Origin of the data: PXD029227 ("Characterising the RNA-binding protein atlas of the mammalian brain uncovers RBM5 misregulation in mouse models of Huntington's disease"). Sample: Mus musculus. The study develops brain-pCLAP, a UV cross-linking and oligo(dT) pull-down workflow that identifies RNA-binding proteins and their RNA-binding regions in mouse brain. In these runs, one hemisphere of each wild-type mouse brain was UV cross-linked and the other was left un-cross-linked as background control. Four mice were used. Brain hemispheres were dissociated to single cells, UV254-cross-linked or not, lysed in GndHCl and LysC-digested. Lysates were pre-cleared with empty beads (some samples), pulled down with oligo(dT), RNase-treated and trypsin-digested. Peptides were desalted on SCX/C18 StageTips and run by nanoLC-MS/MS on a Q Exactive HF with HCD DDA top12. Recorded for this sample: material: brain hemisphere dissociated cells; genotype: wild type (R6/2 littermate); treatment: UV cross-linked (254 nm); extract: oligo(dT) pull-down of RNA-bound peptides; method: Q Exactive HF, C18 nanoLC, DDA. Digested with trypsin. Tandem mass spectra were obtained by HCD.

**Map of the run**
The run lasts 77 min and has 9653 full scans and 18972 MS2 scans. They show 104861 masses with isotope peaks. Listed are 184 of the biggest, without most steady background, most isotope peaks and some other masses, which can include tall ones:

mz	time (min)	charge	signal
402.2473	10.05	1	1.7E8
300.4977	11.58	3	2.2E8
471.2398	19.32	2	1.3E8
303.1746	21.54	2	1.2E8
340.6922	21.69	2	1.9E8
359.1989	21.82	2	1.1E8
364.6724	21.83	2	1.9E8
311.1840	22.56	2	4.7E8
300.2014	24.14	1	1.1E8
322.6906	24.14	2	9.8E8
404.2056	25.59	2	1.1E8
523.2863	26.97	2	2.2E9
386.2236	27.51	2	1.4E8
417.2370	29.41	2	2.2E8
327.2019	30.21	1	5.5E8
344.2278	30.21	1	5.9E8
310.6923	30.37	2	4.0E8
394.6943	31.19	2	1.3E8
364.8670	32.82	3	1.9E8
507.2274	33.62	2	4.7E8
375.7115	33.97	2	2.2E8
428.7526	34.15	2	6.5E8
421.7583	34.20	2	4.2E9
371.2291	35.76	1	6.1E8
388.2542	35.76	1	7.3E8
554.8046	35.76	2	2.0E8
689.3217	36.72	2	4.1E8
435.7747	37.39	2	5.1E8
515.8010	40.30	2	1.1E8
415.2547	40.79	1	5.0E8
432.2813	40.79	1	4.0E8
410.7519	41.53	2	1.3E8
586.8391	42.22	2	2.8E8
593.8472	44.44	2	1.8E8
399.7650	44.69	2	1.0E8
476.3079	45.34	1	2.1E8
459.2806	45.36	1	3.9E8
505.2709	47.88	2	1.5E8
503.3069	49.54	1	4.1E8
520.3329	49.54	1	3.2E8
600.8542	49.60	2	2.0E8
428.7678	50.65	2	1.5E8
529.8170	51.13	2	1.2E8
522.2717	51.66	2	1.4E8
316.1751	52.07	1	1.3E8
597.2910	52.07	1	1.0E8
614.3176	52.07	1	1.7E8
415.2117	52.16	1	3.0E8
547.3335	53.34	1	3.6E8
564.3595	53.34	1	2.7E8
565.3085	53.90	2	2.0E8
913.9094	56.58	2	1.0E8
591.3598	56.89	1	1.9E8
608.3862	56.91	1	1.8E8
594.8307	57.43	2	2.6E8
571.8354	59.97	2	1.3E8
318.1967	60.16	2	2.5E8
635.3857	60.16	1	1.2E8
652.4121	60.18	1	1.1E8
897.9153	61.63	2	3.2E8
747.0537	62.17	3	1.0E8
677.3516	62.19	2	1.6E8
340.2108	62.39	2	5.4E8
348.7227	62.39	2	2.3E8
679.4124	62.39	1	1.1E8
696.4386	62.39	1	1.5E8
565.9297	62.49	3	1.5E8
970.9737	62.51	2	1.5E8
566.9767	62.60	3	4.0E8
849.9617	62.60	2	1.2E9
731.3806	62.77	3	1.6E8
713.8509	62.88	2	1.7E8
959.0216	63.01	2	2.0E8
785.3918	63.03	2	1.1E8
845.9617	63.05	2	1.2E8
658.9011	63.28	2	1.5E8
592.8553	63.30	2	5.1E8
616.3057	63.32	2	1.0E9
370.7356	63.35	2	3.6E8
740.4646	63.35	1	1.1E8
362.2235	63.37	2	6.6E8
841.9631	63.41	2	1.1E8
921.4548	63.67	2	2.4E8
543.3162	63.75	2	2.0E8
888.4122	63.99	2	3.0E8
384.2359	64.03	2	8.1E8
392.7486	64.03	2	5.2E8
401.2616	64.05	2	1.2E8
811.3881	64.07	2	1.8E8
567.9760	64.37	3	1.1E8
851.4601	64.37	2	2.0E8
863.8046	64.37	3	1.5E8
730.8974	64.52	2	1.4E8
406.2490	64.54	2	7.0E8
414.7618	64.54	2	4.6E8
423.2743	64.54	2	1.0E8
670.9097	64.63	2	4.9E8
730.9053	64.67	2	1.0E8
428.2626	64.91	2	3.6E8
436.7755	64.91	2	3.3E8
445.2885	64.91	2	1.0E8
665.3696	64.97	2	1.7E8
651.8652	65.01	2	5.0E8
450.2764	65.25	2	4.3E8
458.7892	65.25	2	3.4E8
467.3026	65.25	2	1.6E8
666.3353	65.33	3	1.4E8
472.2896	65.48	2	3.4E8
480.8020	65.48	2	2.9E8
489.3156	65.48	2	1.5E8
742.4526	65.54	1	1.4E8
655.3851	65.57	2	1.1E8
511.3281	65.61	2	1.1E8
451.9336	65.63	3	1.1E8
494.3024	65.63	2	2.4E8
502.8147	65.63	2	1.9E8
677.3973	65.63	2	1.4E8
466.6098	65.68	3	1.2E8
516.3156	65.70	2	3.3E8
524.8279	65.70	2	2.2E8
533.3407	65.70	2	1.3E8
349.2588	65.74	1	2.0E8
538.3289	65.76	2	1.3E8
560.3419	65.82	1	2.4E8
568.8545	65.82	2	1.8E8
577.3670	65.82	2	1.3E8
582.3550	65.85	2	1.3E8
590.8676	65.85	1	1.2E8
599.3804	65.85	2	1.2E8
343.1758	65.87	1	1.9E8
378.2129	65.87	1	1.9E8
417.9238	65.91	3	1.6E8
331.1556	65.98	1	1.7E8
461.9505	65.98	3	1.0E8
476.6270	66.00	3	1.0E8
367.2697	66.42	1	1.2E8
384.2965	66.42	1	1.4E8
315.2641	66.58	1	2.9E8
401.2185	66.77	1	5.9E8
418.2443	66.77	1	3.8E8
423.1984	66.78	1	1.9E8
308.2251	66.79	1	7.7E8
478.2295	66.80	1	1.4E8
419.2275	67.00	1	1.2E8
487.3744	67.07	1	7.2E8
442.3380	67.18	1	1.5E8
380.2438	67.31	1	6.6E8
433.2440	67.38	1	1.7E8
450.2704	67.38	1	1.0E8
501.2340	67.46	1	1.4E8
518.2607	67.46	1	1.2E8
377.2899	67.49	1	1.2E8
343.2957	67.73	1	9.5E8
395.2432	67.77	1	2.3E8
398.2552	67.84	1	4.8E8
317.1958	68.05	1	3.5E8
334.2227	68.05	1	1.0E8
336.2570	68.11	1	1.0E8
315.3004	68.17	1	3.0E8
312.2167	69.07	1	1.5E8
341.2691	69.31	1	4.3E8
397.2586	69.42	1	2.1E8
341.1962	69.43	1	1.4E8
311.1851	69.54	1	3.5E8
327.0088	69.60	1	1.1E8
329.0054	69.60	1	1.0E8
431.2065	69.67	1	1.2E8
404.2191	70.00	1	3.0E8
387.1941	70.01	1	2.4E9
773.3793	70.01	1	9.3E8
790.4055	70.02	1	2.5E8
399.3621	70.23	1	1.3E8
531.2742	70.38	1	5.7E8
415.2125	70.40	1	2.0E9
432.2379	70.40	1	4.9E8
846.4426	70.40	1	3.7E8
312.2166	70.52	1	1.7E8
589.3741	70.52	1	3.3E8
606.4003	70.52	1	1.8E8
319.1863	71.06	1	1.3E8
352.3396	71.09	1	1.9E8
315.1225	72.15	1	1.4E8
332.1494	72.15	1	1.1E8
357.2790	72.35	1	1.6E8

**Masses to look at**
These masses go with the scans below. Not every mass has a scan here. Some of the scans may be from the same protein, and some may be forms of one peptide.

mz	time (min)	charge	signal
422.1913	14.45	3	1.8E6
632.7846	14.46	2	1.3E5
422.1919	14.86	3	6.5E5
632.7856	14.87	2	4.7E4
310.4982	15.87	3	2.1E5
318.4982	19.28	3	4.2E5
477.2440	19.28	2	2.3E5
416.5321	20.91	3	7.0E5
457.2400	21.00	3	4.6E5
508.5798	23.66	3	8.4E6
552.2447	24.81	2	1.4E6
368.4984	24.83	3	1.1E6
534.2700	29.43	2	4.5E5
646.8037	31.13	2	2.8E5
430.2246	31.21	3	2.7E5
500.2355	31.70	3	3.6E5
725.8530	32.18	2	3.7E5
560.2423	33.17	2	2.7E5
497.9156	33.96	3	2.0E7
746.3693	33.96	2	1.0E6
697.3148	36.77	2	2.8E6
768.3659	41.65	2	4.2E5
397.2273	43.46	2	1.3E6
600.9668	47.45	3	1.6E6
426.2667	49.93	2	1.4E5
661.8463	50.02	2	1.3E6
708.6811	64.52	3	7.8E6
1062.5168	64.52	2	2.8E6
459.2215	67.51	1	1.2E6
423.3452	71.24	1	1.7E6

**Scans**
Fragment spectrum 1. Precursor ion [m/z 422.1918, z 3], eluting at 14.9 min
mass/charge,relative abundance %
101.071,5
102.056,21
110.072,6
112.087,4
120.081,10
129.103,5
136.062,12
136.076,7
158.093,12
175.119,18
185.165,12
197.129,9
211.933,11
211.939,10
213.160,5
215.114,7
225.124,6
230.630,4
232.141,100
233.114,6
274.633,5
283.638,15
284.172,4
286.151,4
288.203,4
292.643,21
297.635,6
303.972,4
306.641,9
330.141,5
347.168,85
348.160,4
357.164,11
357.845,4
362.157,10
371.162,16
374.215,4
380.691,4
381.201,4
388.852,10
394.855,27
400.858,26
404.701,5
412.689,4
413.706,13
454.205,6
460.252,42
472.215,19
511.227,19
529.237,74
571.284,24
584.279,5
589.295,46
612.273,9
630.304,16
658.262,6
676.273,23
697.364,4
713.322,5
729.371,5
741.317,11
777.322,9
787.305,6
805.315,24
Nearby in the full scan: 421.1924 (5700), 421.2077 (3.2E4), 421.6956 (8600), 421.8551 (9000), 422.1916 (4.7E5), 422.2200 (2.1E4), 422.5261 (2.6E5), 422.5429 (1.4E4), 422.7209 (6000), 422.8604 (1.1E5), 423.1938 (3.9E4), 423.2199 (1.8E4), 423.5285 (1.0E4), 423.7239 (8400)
Peak labels:
102.06: a1
112.09: imm(R-NH3)
158.09: y1-NH3
175.12: y1
215.11: y2-NH3
230.63: y4++
232.14: y2
286.15: b2
330.14: y3-NH3
347.17: y3
400.86: precursor-CH4SO+++
454.21: b4-H2O
460.25: y4
472.22: b4
511.23: b5-H2O
529.24: b5
571.28: y5-H2O
589.30: y5
612.27: b6-CH4SO
658.26: b6-H2O
676.27: b6
741.32: b7-CH4SO
777.32: a7
787.31: b7-H2O
805.32: b7
Possible peptides:
- ERAN[Deamidated]GM[Oxidation]ELDGR (prob. 99%)
Source protein: Transformer-2 protein homolog beta (Tra2b, P62996) (or a close relative)

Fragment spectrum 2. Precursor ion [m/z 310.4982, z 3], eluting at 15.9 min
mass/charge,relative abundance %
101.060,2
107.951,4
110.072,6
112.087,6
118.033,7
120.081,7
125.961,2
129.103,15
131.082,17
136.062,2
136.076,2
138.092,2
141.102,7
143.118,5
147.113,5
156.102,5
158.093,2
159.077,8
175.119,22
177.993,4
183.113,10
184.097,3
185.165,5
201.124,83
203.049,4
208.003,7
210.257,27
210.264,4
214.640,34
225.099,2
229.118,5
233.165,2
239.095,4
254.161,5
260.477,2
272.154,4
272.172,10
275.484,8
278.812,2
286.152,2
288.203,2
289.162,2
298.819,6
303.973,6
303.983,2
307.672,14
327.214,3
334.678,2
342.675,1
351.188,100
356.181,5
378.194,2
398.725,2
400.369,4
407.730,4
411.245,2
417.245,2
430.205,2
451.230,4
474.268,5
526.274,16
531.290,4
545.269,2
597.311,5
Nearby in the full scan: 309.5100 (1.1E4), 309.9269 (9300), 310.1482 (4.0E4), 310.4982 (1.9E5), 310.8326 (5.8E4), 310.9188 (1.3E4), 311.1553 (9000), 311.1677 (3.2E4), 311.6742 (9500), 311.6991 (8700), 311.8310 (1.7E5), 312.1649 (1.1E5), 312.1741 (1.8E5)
Peak labels:
112.09: imm(R-NH3)
131.08: internal-SA-CO
158.09: y1-NH3
159.08: internal-SA
175.12: y1
201.12: a2
214.64: y3++
229.12: b2
254.16: y2-H2O
272.15: y4++
272.17: y2
307.67: y5++
342.68: y6-NH3++
351.19: y6++
398.73: y7-H2O++
407.73: y7++
411.25: y3-NH3
430.21: internal-SADR
526.27: y4-NH3
597.31: y5-NH3
Possible peptides:
- DLSADRPR (prob. 99%)
Source protein: mRNA decay activator protein ZFP36L1 (Zfp36l1, P23950)

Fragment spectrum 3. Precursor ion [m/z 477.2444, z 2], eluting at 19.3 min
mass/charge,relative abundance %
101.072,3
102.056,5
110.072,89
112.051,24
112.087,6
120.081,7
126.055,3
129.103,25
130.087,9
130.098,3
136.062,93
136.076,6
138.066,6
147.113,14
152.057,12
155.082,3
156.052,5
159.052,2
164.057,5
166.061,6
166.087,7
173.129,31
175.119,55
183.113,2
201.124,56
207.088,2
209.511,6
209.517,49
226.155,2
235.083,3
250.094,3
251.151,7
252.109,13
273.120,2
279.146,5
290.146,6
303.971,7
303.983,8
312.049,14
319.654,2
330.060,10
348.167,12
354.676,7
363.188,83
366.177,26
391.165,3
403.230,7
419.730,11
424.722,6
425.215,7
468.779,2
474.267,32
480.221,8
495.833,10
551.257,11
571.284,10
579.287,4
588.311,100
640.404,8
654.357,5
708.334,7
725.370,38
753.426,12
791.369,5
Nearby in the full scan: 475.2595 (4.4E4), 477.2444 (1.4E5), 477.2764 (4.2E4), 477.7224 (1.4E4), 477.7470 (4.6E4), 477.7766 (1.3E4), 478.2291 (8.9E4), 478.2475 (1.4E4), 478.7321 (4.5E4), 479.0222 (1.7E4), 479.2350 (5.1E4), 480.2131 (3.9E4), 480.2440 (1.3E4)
Peak labels:
110.07: imm(H)
112.09: imm(R-NH3)
175.12: y1
201.12: a2
251.15: internal-IH
252.11: internal-HN
273.12: y2-NH3
290.15: y2
348.17: b3-H2O
354.68: y6-NH3++
363.19: y6++
366.18: b3
403.23: y3
419.73: y7++
474.27: y4
480.22: b4
551.26: b5
571.28: y5-NH3
588.31: y5
725.37: y6
Possible peptides:
- DIHNAIDR (prob. 99%)
Source protein: VPS9 domain-containing protein 1 (Vps9d1, Q8C190)

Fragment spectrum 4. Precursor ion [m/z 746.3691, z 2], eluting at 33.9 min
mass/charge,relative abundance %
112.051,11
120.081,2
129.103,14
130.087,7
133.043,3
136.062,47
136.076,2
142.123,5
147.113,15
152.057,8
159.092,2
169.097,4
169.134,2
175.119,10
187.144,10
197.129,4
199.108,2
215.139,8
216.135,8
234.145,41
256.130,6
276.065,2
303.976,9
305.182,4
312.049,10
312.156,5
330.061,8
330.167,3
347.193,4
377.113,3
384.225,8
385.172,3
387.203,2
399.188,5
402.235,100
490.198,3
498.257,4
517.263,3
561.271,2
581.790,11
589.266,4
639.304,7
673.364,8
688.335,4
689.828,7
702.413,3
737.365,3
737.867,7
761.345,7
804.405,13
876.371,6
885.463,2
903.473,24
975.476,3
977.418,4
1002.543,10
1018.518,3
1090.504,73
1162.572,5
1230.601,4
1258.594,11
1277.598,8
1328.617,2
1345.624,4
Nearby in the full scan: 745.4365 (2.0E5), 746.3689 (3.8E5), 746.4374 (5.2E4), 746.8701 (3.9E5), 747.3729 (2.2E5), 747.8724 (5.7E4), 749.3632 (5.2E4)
Peak labels:
129.10: y1-H2O
130.09: y1-NH3
133.04: imm(C(cam))
147.11: y1
169.10: internal-PA
187.14: a2
197.13: b2-H2O
215.14: b2
216.14: y2-H2O
234.15: y2
256.13: internal-PAS
276.07: internal-DC[Carbamidomethyl]
305.18: y3
312.16: b3-H2O
330.17: b3
377.11: internal-TDC[Carbamidomethyl]
384.23: y4-H2O
402.24: y4
490.20: b4
517.26: y5
561.27: a5
581.79: y10++
589.27: b5
639.30: y11++
673.36: y6
688.34: b6
689.83: y12++
737.37: precursor-H2O++
804.41: y7
885.46: y8-H2O
903.47: y8
975.48: b8
1002.54: y9
1090.50: b9
1162.57: y10
1230.60: a11
1258.59: b11
1277.60: y11
1345.62: b12
Possible peptides:
- LTDC[Carbamidomethyl]VVMRDPASK (prob. 99%)
Source protein: Heterogeneous nuclear ribonucleoproteins A2/B1 (Hnrnpa2b1, O88569)

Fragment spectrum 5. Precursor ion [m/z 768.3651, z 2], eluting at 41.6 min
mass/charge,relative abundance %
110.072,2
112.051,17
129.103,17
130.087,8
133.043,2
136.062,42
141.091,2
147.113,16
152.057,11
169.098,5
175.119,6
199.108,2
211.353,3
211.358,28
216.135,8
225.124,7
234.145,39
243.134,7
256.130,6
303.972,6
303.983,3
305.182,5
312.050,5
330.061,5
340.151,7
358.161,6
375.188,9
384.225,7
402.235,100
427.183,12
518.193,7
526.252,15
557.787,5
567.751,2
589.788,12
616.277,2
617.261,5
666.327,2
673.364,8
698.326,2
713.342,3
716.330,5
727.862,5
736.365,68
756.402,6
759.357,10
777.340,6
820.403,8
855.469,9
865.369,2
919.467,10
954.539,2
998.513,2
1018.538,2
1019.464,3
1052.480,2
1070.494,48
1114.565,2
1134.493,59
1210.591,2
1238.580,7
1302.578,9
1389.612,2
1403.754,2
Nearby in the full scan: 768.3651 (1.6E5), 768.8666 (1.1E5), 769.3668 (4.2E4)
Compared with scan 4, this peptide measures about 43.99 Da heavier. Recurring here: scan 4's y1, y2, y3, y4 and y6. Moved by the same mass: that scan's b8 to 1019.46, b9 to 1134.49, b11 to 1302.58, b12 to 1389.61.
Peak labels:
129.10: y1-H2O
130.09: y1-NH3
133.04: imm(C(cam))
147.11: y1
169.10: internal-PA
216.14: y2-H2O
225.12: b2-H2O
234.15: y2
243.13: b2
256.13: internal-PAS
305.18: y3
340.15: b3-H2O
358.16: b3
384.23: y4-H2O
402.24: y4
518.19: b4
557.79: y10-CH4SO++
567.75: b9++
589.79: y10++
616.28: b10++
617.26: b5
673.36: y6
698.33: b6-H2O
716.33: b6
736.37: precursor-CH4SO++
756.40: y7-CH4SO
759.36: precursor-H2O++
820.40: y7
855.47: y8-CH4SO
919.47: y8
954.54: y9-CH4SO
1018.54: y9
1019.46: b8
1070.49: b9-CH4SO
1114.57: y10-CH4SO
1134.49: b9
1238.58: b11-CH4SO
1302.58: b11
1389.61: b12
Possible peptides:
- [Formyl]-LTDC[Carbamidomethyl]VVM[Oxidation]RDPASK (prob. 90%)
Source protein: Heterogeneous nuclear ribonucleoproteins A2/B1 (Hnrnpa2b1, O88569)

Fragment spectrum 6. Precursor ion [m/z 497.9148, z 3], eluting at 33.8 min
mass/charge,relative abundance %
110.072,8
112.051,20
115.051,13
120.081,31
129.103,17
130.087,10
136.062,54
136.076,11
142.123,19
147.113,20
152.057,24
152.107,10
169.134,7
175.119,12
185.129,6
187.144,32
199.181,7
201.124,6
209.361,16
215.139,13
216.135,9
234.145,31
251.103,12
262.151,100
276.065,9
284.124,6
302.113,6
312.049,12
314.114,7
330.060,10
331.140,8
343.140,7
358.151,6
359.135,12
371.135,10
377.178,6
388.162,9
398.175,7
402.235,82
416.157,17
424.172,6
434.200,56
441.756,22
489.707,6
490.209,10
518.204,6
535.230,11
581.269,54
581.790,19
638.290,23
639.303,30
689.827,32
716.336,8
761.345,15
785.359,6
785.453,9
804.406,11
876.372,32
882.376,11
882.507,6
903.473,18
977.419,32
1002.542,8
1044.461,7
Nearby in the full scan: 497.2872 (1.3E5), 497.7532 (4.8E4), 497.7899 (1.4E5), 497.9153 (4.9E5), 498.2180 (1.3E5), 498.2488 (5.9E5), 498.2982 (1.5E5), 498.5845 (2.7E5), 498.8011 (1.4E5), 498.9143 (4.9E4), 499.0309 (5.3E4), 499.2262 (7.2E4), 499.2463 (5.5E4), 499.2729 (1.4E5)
Same neutral mass as scan 4, at another charge and at about the same time. Shared peaks include scan 4's y2, y4, y7, y8, y9, y10++, y11++ and y12++.
Peak labels:
129.10: y1-H2O
130.09: y1-NH3
147.11: y1
187.14: a2
215.14: b2
216.14: y2-H2O
234.15: y2
284.12: internal-DPA
402.24: y4
581.79: y10++
639.30: y11++
689.83: y12++
804.41: y7
903.47: y8
1002.54: y9
Possible peptides:
- LTDC[Carbamidomethyl]VVMRDPASK (prob. 99%)
Source protein: Heterogeneous nuclear ribonucleoproteins A2/B1 (Hnrnpa2b1, O88569)

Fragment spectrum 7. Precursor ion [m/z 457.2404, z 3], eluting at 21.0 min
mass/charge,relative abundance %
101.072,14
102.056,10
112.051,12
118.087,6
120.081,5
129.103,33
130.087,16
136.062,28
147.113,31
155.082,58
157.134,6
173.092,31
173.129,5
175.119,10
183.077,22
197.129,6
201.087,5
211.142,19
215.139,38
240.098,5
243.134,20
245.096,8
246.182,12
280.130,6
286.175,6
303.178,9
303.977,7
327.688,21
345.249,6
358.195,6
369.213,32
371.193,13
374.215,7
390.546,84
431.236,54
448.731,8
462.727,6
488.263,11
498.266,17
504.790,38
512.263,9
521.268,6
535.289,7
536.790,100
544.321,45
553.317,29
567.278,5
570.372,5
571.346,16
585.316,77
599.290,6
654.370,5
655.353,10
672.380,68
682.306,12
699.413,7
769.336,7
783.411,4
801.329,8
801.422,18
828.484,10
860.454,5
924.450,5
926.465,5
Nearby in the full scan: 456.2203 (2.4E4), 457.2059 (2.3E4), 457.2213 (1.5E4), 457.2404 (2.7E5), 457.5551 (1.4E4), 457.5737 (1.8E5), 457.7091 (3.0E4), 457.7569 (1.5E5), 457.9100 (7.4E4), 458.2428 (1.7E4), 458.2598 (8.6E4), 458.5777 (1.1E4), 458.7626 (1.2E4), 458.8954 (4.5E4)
Peak labels:
102.06: a1
129.10: y1-H2O
130.09: y1-NH3
147.11: y1
173.09: a2
173.13: y3++
183.08: b2-H2O
201.09: b2
246.18: y2
280.13: b3-H2O
286.18: y5++
345.25: y3
358.20: y9+++
390.55: y10+++
488.26: y8++
504.79: y9-CH4SO++
536.79: y9++
553.32: y10-CH4SO++
571.35: y5
585.32: y10++
599.29: internal-PPM[Oxidation]EK
828.48: y7
Possible peptides:
- EAPPM[Oxidation]EKPEVVK (prob. 99%)
Source protein: Small ribosomal subunit protein uS19 (Rps15, P62843)

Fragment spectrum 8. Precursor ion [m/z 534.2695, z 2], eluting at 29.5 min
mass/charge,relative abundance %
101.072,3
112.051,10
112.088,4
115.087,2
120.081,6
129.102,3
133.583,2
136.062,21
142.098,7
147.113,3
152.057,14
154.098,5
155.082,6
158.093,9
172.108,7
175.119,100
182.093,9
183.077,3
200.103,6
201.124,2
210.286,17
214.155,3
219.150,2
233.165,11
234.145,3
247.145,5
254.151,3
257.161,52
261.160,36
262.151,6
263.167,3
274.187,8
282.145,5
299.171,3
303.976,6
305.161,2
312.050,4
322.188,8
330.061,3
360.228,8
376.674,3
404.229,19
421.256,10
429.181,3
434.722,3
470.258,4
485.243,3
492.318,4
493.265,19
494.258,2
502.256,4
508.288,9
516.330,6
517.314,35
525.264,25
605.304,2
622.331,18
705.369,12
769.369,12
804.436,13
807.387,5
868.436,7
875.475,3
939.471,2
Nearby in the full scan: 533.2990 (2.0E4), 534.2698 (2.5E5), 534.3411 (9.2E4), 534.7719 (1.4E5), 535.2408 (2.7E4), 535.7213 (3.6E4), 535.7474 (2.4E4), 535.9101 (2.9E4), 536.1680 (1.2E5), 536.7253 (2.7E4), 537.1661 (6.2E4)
Peak labels:
101.07: a1
112.09: imm(R-NH3)
120.08: imm(F)
158.09: y1-NH3
172.11: a2
175.12: y1
182.09: b2-H2O
183.08: b2-NH3
200.10: b2
219.15: internal-VF-CO
247.15: internal-VF
282.15: b3-NH3
299.17: b3
305.16: y2-NH3
322.19: y2
376.67: y6-NH3++
404.23: y3-NH3
421.26: y3
429.18: b4-NH3
434.72: y7++
508.29: y4
525.26: precursor-H2O++
605.30: y5-NH3
622.33: y5
705.37: y6-CH4SO
769.37: y6
804.44: y7-CH4SO
868.44: y7
875.48: y8-CH4SO
939.47: y8
Possible peptides:
- QAVM[Oxidation]NSVFR (prob. 99%)
Source protein: RNA-binding protein 7 (Rbm7, Q9CQT2)

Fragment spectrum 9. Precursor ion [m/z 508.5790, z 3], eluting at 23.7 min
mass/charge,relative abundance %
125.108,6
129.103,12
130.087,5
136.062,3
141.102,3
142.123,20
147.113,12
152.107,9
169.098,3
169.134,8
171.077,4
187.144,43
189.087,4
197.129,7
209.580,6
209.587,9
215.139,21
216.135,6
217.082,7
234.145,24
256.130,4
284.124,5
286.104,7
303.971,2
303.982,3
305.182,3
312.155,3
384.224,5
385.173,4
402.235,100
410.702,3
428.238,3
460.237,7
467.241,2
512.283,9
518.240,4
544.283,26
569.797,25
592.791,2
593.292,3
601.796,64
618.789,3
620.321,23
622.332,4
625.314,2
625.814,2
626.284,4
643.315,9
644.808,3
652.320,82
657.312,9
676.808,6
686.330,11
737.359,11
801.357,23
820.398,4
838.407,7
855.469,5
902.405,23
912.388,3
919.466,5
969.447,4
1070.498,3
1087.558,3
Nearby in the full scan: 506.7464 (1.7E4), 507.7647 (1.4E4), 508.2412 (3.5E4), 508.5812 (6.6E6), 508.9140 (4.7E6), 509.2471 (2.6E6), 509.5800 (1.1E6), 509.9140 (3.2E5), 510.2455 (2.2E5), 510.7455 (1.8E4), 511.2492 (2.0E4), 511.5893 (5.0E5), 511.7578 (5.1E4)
Peak labels:
129.10: y1-H2O
130.09: y1-NH3
147.11: y1
187.14: a2
197.13: b2-H2O
215.14: b2
216.14: y2-H2O
234.15: y2
256.13: internal-PAS
284.12: internal-DPA
305.18: y3
312.16: b3-H2O
384.22: y4-H2O
402.24: y4
Possible peptides:
- LTDC[Carbamidomethyl]VVM[Dioxidation]RDPASK (prob. 40%)
- something unlisted (prob. 60%)
Source protein: Heterogeneous nuclear ribonucleoproteins A2/B1 (Hnrnpa2b1, O88569), if the peptide is right

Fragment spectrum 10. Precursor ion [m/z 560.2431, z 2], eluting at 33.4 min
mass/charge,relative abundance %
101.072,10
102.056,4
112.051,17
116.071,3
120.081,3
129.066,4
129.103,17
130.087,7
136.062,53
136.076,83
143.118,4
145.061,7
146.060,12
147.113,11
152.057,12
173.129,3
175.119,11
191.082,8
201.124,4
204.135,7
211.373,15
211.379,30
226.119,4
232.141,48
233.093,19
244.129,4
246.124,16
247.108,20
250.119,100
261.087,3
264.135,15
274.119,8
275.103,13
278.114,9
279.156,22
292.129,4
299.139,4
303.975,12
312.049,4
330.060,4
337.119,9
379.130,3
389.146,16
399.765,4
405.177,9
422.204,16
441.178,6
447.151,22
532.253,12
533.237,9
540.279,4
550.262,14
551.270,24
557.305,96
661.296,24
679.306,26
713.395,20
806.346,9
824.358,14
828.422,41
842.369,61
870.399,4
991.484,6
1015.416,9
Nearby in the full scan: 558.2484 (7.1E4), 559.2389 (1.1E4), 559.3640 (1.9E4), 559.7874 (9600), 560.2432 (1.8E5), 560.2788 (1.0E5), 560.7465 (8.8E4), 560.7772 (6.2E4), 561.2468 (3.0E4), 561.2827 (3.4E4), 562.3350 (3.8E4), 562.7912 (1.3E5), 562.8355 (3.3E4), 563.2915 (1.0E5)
Peak labels:
101.07: imm(Q)
102.06: imm(E)
129.10: y1-H2O
130.09: y1-NH3
136.08: imm(Y)
147.11: y1
204.14: y2
250.12: a2
261.09: b2-NH3
278.11: b2
405.18: y3-NH3
422.20: y3
441.18: b3
532.25: y4-H2O
533.24: y4-NH3
550.26: y4
661.30: y5-H2O
679.31: y5
824.36: y6-H2O
842.37: y6
Possible peptides:
- NYYEQW[Dioxidation]GK (prob. 90%)
Source protein: Heterogeneous nuclear ribonucleoproteins A2/B1 (Hnrnpa2b1, O88569)

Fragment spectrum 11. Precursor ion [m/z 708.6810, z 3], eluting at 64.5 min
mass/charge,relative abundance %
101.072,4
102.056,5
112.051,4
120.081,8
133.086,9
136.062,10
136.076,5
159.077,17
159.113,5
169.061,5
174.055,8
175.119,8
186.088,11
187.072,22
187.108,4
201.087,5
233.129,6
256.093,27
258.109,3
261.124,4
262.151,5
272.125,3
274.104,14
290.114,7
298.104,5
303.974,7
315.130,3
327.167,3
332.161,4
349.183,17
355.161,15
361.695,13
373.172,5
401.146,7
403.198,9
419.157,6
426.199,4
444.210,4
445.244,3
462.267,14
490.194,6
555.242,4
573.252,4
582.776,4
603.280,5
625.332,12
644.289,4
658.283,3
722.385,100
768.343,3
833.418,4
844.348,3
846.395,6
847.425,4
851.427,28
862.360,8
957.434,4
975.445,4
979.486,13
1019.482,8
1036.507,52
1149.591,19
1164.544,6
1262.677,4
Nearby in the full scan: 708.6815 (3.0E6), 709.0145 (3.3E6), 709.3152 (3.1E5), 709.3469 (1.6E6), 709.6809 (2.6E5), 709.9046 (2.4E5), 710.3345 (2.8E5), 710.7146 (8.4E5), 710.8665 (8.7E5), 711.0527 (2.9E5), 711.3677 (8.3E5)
Peak labels:
101.07: imm(Q)
102.06: imm(E)
136.08: imm(Y)
159.08: a2
159.11: internal-SV-CO
169.06: b2-H2O
175.12: y1
186.09: internal-GQ
187.07: b2
187.11: internal-SV
201.09: internal-AE
233.13: internal-PY-CO
256.09: b3-H2O
258.11: internal-QE
261.12: internal-PY
262.15: y2
272.13: internal-AEA
274.10: b3
290.11: internal-AW[Dioxidation]
315.13: internal-GQE
332.16: internal-W[Dioxidation]L
349.18: y3
355.16: b4-H2O
361.70: y6++
373.17: b4
401.15: internal-EAW[Dioxidation]-H2O
403.20: internal-AW[Dioxidation]L
419.16: internal-EAW[Dioxidation]
426.20: b5-H2O
444.21: b5
445.24: y4-NH3
462.27: y4
490.19: internal-AEAW[Dioxidation]
555.24: b6-H2O
573.25: b6
625.33: y5
644.29: b7
722.39: y6
833.42: y7-H2O
844.35: b8-H2O
851.43: y7
862.36: b8
957.43: b9-H2O
975.45: b9
979.49: y8
1019.48: y9-NH3
1036.51: y9
1149.59: y10
1262.68: y11
Possible peptides:
- DASVAEAW[Dioxidation]LLGQEPYLSSR (prob. 90%)
Source protein: Spectrin beta chain, non-erythrocytic 1 (Sptbn1, Q62261)

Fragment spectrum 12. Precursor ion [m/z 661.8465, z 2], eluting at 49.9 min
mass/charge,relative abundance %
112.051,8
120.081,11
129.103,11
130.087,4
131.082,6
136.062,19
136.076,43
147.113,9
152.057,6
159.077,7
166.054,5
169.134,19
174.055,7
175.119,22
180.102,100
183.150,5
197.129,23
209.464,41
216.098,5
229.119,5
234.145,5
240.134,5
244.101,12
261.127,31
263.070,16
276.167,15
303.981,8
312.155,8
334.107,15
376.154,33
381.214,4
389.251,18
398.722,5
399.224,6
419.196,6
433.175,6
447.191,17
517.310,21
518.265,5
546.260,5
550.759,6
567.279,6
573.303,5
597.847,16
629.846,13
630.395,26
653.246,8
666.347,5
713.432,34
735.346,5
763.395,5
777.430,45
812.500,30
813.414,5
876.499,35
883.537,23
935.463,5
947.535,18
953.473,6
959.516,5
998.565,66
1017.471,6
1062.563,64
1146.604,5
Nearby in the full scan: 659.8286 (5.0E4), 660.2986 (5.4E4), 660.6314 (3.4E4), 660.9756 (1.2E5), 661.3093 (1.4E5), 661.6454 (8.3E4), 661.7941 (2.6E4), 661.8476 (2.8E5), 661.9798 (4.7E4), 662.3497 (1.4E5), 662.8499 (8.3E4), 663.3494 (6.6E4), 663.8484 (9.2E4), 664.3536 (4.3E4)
Peak labels:
175.12: y1
197.13: b2-CH4SO
261.13: b2
276.17: y2
312.16: b3-CH4SO
334.11: internal-M[Oxidation]DA
376.15: b3
389.25: y3
419.20: a4
433.18: internal-M[Oxidation]DAV
447.19: b4
517.31: y4
518.27: a5
546.26: b5
629.85: precursor-CH4SO++
630.40: y5
713.43: y6-CH4SO
777.43: y6
812.50: y7-CH4SO
876.50: y7
883.54: y8-CH4SO
947.54: y8
998.57: y9-CH4SO
1062.56: y9
Possible peptides:
- LM[Oxidation]DAVM[Oxidation]LQLTR (prob. 99%)
Source protein: Protein rogdi homolog (Rogdi, Q3TDK6)

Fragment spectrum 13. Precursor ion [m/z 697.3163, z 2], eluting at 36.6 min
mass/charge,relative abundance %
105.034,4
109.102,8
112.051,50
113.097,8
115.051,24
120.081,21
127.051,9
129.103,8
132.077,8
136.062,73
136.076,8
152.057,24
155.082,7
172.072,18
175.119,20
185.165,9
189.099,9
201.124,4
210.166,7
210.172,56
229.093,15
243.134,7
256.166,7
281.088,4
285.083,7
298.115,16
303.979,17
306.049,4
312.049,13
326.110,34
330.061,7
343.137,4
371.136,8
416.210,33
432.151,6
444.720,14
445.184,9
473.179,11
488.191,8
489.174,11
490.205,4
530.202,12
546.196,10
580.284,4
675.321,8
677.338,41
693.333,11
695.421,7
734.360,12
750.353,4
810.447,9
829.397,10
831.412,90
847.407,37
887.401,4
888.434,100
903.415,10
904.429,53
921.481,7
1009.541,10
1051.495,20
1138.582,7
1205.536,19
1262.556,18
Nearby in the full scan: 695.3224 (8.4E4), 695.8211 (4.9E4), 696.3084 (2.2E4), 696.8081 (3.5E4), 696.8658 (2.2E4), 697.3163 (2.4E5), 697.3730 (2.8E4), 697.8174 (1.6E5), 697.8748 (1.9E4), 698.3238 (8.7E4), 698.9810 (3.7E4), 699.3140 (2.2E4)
Peak labels:
115.05: b2
120.08: imm(F)
172.07: b3
175.12: y1
229.09: b4
326.11: b5-NH3
343.14: b5
473.18: b6-NH3
490.21: b6
530.20: b7-NH3
580.28: y5
677.34: y6
734.36: y7
829.40: y8-H2O
847.41: y8
887.40: y9-NH3
904.43: y9
1051.50: y10
1205.54: y12-NH3
1262.56: y13-NH3
Possible peptides:
- GGGGNFGP[Oxidation]GPGSNFR (prob. 40%)
- GGGGNFGPGP[Oxidation]GSNFR (prob. 30%)
- something unlisted (prob. 30%)
Source protein: Heterogeneous nuclear ribonucleoproteins A2/B1 (Hnrnpa2b1, O88569), if the peptide is right

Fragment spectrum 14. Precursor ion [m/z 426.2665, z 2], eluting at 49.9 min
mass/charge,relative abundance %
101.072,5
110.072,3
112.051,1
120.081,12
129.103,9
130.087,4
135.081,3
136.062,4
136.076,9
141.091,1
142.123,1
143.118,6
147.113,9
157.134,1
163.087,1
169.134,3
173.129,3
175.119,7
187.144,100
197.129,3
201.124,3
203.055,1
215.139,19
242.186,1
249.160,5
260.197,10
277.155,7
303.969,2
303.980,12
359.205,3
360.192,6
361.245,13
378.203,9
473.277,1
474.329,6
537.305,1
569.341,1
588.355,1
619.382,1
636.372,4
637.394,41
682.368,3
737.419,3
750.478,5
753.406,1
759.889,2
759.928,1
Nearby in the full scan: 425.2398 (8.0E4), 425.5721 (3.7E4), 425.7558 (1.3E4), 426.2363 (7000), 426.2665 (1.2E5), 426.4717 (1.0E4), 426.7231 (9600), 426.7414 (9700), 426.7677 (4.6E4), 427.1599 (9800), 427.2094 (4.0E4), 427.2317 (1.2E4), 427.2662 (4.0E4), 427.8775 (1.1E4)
Peak labels:
129.10: y1-H2O
130.09: y1-NH3
136.08: imm(Y)
147.11: y1
187.14: a2
197.13: b2-H2O
215.14: b2
242.19: y2-H2O
249.16: internal-LY-CO
260.20: y2
277.16: internal-LY
360.19: b3-H2O
361.25: y3
378.20: b3
473.28: b4-H2O
474.33: y4
619.38: y5-H2O
637.39: y5
750.48: y6
Possible peptides:
- TLYLTLK (prob. 99%)
Source protein: Transformation/transcription domain-associated protein (Trrap, Q80YV3)

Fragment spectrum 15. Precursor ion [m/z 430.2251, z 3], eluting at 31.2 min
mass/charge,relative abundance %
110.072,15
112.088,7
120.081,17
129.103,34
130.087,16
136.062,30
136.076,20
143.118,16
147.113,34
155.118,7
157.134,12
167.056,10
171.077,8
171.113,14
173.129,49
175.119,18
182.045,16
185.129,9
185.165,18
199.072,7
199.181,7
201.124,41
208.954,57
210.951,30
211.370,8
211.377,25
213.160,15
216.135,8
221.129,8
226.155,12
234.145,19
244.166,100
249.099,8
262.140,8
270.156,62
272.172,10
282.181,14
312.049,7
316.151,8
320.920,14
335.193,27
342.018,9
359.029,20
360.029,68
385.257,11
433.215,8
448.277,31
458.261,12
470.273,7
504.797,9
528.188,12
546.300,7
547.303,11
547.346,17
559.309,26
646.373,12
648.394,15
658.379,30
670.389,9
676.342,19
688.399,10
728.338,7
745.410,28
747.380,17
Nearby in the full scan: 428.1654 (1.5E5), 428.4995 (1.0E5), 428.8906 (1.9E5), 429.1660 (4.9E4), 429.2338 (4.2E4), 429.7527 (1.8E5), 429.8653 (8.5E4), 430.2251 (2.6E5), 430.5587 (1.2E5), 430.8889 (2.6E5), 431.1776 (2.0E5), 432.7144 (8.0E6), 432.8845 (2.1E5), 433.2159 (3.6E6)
Peak labels:
110.07: imm(H)
129.10: y1-H2O
130.09: y1-NH3
147.11: y1
199.07: b2-CH4SO
216.14: y2-H2O
234.15: y2
335.19: y3
448.28: y4
504.80: y9-H2O++
528.19: b4
547.35: y5
648.39: y6
Possible peptides:
- DM[Oxidation]QHLTVLTSK (prob. 99%)
Source protein: Neuroendocrine convertase 2 (Pcsk2, P21661)
Another precursor seems to contribute: LSVTVDPK/2 at m/z 429.75, with b2 201.12, y2 244.17, y4 458.26, y5 559.31, y6 658.38, y7 745.41

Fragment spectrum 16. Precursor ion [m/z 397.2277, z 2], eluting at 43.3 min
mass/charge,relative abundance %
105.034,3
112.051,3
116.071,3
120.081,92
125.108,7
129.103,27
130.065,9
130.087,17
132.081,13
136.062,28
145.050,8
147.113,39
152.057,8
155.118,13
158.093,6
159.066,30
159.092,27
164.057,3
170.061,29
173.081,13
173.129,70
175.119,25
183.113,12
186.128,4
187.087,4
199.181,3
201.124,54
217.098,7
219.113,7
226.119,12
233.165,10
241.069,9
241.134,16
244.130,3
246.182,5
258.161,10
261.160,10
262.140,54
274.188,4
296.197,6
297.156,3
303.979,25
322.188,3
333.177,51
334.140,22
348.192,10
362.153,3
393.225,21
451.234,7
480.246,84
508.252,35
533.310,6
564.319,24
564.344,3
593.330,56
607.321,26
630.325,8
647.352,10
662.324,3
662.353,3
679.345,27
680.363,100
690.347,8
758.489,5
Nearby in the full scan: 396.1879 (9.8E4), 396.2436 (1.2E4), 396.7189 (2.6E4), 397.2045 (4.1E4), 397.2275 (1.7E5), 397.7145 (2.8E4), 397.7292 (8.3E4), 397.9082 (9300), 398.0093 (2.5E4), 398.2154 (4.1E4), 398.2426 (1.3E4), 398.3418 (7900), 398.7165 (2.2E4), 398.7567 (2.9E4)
Peak labels:
120.08: imm(F)
129.10: y1-H2O
130.09: y1-NH3
147.11: y1
173.13: a2
183.11: b2-H2O
201.12: b2
219.11: internal-FA
233.17: internal-IF-CO
244.13: y2-H2O
261.16: internal-IF
262.14: y2
296.20: b3-H2O
333.18: y3
334.14: internal-FAD
348.19: internal-SIF
480.25: y4
593.33: y5
662.35: y6-H2O
680.36: y6
Possible peptides:
- LSIFADK (prob. 99%)
Source protein: Small ribosomal subunit protein mS31 (Mrps31, Q61733)

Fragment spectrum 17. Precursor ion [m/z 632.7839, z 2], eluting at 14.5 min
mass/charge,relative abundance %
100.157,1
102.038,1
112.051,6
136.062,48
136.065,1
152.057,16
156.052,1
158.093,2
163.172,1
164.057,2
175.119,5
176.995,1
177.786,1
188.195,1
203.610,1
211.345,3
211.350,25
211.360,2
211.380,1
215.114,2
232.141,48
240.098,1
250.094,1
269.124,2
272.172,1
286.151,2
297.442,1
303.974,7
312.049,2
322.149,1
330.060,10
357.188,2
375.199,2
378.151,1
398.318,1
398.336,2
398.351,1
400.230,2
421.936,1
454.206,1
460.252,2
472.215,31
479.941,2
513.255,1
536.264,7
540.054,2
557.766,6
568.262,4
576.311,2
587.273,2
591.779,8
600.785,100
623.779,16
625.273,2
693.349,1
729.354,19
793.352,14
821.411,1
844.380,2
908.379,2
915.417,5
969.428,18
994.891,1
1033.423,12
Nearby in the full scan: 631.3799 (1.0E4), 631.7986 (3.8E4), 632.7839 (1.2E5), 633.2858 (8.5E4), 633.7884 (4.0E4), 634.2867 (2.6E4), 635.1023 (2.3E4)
Same neutral mass as scan 1, in a different charge state and at about the same time. Recurring here: scan 1's b2, b4, y1, y2 and y4.
Peak labels:
158.09: y1-NH3
175.12: y1
215.11: y2-NH3
232.14: y2
269.12: b2-NH3
286.15: b2
357.19: b3
454.21: b4-H2O
460.25: y4
472.22: b4
536.26: y10-CH4SO++
568.26: y10++
600.79: precursor-CH4SO++
623.78: precursor-H2O++
729.35: y7-CH4SO
793.35: y7
844.38: y8-CH4SO
908.38: y8
915.42: y9-CH4SO
969.43: b9-CH4SO
1033.42: b9
Possible peptides:
- ERAN[Deamidated]GM[Oxidation]ELDGR (prob. 99%)
Source protein: Transformer-2 protein homolog beta (Tra2b, P62996) (or a close relative)

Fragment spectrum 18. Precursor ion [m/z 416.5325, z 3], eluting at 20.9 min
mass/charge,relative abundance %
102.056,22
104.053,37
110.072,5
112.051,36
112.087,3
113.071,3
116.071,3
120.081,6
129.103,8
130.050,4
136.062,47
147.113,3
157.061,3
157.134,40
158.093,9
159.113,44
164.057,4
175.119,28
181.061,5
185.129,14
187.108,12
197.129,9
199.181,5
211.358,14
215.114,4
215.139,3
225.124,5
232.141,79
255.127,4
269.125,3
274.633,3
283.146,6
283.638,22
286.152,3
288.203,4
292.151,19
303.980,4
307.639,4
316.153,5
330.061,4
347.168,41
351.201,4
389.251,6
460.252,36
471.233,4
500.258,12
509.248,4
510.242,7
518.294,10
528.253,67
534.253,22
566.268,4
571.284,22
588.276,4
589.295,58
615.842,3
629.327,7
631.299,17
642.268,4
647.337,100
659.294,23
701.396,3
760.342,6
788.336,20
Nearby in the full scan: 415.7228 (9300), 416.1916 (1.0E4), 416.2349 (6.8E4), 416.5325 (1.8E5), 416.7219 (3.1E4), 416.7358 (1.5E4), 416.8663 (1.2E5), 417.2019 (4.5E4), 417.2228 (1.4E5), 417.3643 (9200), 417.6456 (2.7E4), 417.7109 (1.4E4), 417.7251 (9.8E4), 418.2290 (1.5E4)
Against scan 17, this peptide measures about 16.98 Da lighter. Recurring here: that scan's b2, y1, y2 and y4.
Peak labels:
102.06: a1
104.05: imm(M)
112.09: imm(R-NH3)
158.09: y1-NH3
175.12: y1
215.11: y2-NH3
232.14: y2
269.13: b2-NH3
286.15: b2
347.17: y3
460.25: y4
471.23: b4
500.26: a5
510.24: b5-H2O
528.25: b5
571.28: y5-H2O
589.30: y5
631.30: a6
642.27: b6-NH3
659.29: b6
760.34: a7
788.34: b7
Possible peptides:
- ERANGMELDGR (prob. 99%)
Source protein: Transformer-2 protein homolog beta (Tra2b, P62996) (or a close relative)

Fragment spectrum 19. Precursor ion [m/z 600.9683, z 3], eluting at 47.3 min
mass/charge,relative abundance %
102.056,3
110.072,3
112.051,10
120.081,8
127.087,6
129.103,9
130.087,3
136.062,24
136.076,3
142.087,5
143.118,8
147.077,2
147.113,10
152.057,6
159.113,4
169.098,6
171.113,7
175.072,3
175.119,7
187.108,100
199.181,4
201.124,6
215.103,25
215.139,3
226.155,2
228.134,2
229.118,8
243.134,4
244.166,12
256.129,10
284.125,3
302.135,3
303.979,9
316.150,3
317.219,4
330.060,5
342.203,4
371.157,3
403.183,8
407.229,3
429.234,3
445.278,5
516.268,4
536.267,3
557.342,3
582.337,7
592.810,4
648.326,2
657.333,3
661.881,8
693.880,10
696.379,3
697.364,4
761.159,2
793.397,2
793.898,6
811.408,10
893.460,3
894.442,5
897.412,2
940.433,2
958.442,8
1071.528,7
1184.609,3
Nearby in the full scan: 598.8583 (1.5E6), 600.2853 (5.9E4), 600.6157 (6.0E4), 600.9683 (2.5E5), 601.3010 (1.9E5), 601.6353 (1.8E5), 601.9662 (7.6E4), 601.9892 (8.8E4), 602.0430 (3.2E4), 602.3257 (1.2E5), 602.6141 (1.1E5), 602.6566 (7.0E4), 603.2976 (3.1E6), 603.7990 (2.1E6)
Peak labels:
102.06: imm(E)
110.07: imm(H)
129.10: y1-H2O
130.09: y1-NH3
143.12: internal-GI-CO
147.08: internal-SS-CO
147.11: y1
159.11: y3++
171.11: internal-GI
175.07: internal-SS
187.11: a2
201.12: internal-VE-CO
215.10: b2
215.14: internal-EL-CO
229.12: internal-VE
243.13: internal-EL
284.13: b3-H2O
302.14: b3
316.15: internal-SVE
317.22: y3
342.20: internal-VEL
371.16: b4-H2O
403.18: internal-SSVE
429.23: internal-SVEL
445.28: y4
536.27: y9++
582.34: y5
592.81: y10++
648.33: y11-H2O++
657.33: y11++
696.38: y6
793.90: y14++
811.41: y7
894.44: y8-CH4SO
958.44: y8
1071.53: y9
1184.61: y10
Possible peptides:
- DVSSVELLM[Oxidation]N[Deamidated]NHQGIK (prob. 55%)
- DVSSVELLM[Oxidation]NN[Deamidated]HQGIK (prob. 40%)
Source protein: Spectrin beta chain, non-erythrocytic 1 (Sptbn1, Q62261)

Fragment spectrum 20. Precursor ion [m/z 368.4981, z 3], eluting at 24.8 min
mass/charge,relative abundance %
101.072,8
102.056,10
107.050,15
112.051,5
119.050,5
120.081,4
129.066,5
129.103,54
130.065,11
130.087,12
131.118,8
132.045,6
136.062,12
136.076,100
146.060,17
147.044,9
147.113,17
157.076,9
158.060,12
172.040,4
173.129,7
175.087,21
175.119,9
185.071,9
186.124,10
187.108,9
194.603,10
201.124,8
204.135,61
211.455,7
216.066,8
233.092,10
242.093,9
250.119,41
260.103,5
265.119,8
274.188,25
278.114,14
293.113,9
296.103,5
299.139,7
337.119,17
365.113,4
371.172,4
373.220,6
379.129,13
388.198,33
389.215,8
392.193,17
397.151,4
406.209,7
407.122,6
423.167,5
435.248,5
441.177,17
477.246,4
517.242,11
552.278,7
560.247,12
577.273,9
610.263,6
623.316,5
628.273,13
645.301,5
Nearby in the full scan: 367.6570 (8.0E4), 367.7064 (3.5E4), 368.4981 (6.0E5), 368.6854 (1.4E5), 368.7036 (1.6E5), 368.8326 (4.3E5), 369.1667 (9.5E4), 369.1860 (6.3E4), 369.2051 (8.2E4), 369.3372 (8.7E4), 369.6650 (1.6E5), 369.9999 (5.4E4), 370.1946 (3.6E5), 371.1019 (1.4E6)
Relative to scan 10, the neutral mass is about 16.00 Da lighter. The peaks in common include scan 10's b2, b3, y1 and y2. Moved by the same mass: scan 10's y3 to 406.21.
Peak labels:
101.07: imm(Q)
102.06: imm(E)
129.10: y1-H2O
130.09: y1-NH3
136.08: imm(Y)
147.11: y1
186.12: y2-H2O
187.11: y2-NH3
204.14: y2
250.12: a2
260.10: b2-H2O
278.11: b2
388.20: y3-H2O
406.21: y3
423.17: b3-H2O
441.18: b3
517.24: y4-NH3
645.30: y5-H2O
Possible peptides:
- NYYEQW[Oxidation]GK (prob. 90%)
Source protein: Heterogeneous nuclear ribonucleoproteins A2/B1 (Hnrnpa2b1, O88569)

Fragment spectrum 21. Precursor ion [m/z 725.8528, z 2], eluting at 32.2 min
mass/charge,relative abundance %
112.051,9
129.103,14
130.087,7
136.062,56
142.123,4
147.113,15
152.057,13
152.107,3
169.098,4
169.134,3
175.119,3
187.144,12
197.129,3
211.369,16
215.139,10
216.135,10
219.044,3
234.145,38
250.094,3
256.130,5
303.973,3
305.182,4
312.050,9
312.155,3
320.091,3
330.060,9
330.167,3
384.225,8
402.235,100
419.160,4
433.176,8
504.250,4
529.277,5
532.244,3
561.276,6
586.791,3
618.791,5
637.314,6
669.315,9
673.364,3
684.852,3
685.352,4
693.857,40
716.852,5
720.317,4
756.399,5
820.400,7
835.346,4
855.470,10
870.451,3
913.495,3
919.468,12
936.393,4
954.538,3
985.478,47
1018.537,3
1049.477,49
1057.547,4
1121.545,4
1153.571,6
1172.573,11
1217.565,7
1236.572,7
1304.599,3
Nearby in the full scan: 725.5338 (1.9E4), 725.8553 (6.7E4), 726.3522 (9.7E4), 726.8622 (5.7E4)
Relative to scan 6, this peptide measures about 41.03 Da lighter. The peaks in common include scan 6's b2, y1, y2 and y4. Shifted by that mass, divided by the ion's charge: that scan's y10++ to 561.28, y11++ to 618.79, y12++ to 669.32.
Peak labels:
129.10: y1-H2O
130.09: y1-NH3
147.11: y1
169.10: internal-PA
187.14: a2
197.13: b2-H2O
215.14: b2
216.14: y2-H2O
219.04: internal-DC
234.15: y2
256.13: internal-PAS
305.18: y3
312.16: b3-H2O
320.09: internal-TDC
330.17: b3
384.23: y4-H2O
402.24: y4
419.16: internal-TDCV
433.18: b4
504.25: a5
529.28: y10-CH4SO++
532.24: b5
561.28: y10++
586.79: y11-CH4SO++
618.79: y11++
637.31: y12-CH4SO++
669.32: y12++
673.36: y6
693.86: precursor-CH4SO++
716.85: precursor-H2O++
756.40: y7-CH4SO
820.40: y7
855.47: y8-CH4SO
870.45: b8-CH4SO
919.47: y8
954.54: y9-CH4SO
985.48: b9-CH4SO
1018.54: y9
1049.48: b9
1057.55: y10-CH4SO
1121.55: y10
1153.57: b11-CH4SO
1172.57: y11-CH4SO
1217.57: b11
1236.57: y11
1304.60: b12
Possible peptides:
- LTDCVVM[Oxidation]RDPASK (prob. 99%)
Source protein: Heterogeneous nuclear ribonucleoproteins A2/B1 (Hnrnpa2b1, O88569)

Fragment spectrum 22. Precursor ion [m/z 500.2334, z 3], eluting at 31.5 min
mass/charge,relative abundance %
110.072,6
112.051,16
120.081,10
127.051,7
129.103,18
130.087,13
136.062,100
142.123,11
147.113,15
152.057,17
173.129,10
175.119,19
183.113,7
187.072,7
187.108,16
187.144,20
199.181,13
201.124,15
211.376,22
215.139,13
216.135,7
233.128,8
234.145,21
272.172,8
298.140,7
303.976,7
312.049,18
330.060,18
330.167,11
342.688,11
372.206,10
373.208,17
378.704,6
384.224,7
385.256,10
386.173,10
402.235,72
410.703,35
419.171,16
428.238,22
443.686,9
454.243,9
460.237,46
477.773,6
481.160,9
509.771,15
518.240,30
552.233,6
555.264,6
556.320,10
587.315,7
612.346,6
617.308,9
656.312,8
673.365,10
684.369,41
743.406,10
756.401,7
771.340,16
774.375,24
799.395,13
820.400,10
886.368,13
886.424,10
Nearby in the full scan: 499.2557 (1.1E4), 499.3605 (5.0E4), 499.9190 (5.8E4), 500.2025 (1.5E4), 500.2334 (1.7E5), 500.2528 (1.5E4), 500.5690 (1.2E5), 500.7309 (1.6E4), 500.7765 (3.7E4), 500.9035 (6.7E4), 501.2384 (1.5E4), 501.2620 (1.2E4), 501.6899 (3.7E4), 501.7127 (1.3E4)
Relative to scan 21, the neutral mass is about 47.99 Da heavier. Shared peaks include scan 21's b2, b3, y1, y2, y4, y6 and y7. Moved by the same mass: scan 21's b4 to 481.16.
Peak labels:
129.10: y1-H2O
130.09: y1-NH3
147.11: y1
187.14: a2
215.14: b2
216.14: y2-H2O
234.15: y2
330.17: b3
378.70: y7-CH4SO++
384.22: y4-H2O
402.24: y4
410.70: y7++
419.17: internal-M[Oxidation]RD
428.24: y8-CH4SO++
460.24: y8++
477.77: y9-CH4SO++
481.16: b4
509.77: y9++
518.24: internal-VM[Oxidation]RD
673.37: y6
756.40: y7-CH4SO
820.40: y7
Possible peptides:
- LTDC[Trioxidation]VVM[Oxidation]RDPASK (prob. 90%)
Source protein: Heterogeneous nuclear ribonucleoproteins A2/B1 (Hnrnpa2b1, O88569)

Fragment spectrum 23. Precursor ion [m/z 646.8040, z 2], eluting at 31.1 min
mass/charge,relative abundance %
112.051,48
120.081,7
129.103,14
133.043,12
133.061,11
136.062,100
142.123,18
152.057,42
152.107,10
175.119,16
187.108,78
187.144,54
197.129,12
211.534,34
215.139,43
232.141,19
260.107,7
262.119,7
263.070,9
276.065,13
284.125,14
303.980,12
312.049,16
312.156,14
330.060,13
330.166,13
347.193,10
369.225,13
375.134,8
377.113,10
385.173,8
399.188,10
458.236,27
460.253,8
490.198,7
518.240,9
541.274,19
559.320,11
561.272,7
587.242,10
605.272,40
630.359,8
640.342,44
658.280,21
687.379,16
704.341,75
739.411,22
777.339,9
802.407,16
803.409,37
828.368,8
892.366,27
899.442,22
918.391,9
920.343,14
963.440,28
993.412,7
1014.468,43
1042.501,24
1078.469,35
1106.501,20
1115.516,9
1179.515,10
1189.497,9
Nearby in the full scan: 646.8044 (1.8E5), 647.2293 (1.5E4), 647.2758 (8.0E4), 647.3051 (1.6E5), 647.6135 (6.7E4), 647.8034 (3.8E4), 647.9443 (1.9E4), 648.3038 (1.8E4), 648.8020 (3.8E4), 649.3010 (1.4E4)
Relative to scan 21, this peptide measures about 158.10 Da lighter. Recurring here: scan 21's b2 and b3. Moved by the same mass: that scan's y10 to 963.44 (y8 here), y11 to 1078.47 (y9 here).
Peak labels:
133.04: imm(C(cam))
187.11: y2
187.14: a2
197.13: b2-H2O
215.14: b2
284.13: y3-H2O
312.16: b3-H2O
330.17: b3
375.13: internal-DC[Carbamidomethyl]V
377.11: internal-TDC[Carbamidomethyl]
458.24: y4
490.20: b4
518.24: internal-VM[Oxidation]RD
541.27: y5-CH4SO
605.27: y5
640.34: y6-CH4SO
704.34: y6
739.41: y7-CH4SO
803.41: y7
899.44: y8-CH4SO
963.44: y8
1014.47: y9-CH4SO
1042.50: b9-CH4SO
1078.47: y9
1106.50: b9
1115.52: y10-CH4SO
1179.52: y10
Possible peptides:
- LTDC[Carbamidomethyl]VVM[Oxidation]RDPA (prob. 99%)
Source protein: Heterogeneous nuclear ribonucleoproteins A2/B1 (Hnrnpa2b1, O88569)

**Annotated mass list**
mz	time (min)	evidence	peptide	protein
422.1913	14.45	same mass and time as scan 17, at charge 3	ERAN[Deamidated]GM[Oxidation]ELDGR	Tra2b (or a close relative)
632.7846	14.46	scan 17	ERAN[Deamidated]GM[Oxidation]ELDGR	Tra2b (or a close relative)
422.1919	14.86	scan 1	ERAN[Deamidated]GM[Oxidation]ELDGR	Tra2b (or a close relative)
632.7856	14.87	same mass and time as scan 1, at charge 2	ERAN[Deamidated]GM[Oxidation]ELDGR	Tra2b (or a close relative)
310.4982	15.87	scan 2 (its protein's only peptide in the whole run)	DLSADRPR	Zfp36l1 (rests on one peptide)
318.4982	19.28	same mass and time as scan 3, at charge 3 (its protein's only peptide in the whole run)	DIHNAIDR	Vps9d1 (rests on one peptide)
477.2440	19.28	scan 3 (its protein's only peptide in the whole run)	DIHNAIDR	Vps9d1 (rests on one peptide)
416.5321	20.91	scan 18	ERANGMELDGR	Tra2b (or a close relative)
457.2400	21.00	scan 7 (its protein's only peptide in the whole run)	EAPPM[Oxidation]EKPEVVK	Rps15 (rests on one peptide)
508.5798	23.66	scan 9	LTDC[Carbamidomethyl]VVM[Dioxidation]RDPASK (only a guess)	Hnrnpa2b1, if the peptide is right
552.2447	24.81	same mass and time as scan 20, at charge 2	NYYEQW[Oxidation]GK	Hnrnpa2b1
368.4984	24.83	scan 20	NYYEQW[Oxidation]GK	Hnrnpa2b1
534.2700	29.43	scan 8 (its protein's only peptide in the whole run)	QAVM[Oxidation]NSVFR	Rbm7 (rests on one peptide)
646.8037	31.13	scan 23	LTDC[Carbamidomethyl]VVM[Oxidation]RDPA	Hnrnpa2b1
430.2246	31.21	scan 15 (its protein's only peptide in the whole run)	DM[Oxidation]QHLTVLTSK	Pcsk2 (rests on one peptide)
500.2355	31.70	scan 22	LTDC[Trioxidation]VVM[Oxidation]RDPASK	Hnrnpa2b1
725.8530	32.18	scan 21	LTDCVVM[Oxidation]RDPASK	Hnrnpa2b1
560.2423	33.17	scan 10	NYYEQW[Dioxidation]GK	Hnrnpa2b1
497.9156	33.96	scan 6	LTDC[Carbamidomethyl]VVMRDPASK	Hnrnpa2b1
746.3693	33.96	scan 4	LTDC[Carbamidomethyl]VVMRDPASK	Hnrnpa2b1
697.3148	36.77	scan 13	GGGGNFGP[Oxidation]GPGSNFR (only a guess)	Hnrnpa2b1, if the peptide is right
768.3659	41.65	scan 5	[Formyl]-LTDC[Carbamidomethyl]VVM[Oxidation]RDPASK	Hnrnpa2b1
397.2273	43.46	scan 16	LSIFADK	Mrps31
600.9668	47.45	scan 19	DVSSVELLM[Oxidation]N[Deamidated]NHQGIK (site uncertain)	Sptbn1
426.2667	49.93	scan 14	TLYLTLK	Trrap
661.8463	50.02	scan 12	LM[Oxidation]DAVM[Oxidation]LQLTR	Rogdi
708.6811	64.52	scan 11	DASVAEAW[Dioxidation]LLGQEPYLSSR	Sptbn1
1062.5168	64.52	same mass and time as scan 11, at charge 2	DASVAEAW[Dioxidation]LLGQEPYLSSR	Sptbn1
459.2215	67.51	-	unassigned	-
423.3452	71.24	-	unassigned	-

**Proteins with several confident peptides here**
- Scans 4, 5, 6, 10, 20, 21, 22 and 23: 3 peptides of Heterogeneous nuclear ribonucleoproteins A2/B1 (Hnrnpa2b1, O88569). These scans cover residues 39-59 of its 353 residues. Scans 9 and 13 may belong here too.
- Scans 11 and 19: 2 peptides of Spectrin beta chain, non-erythrocytic 1 (Sptbn1, Q62261). These scans cover residues 1942-1957 and 2025-2043 of its 2363 residues.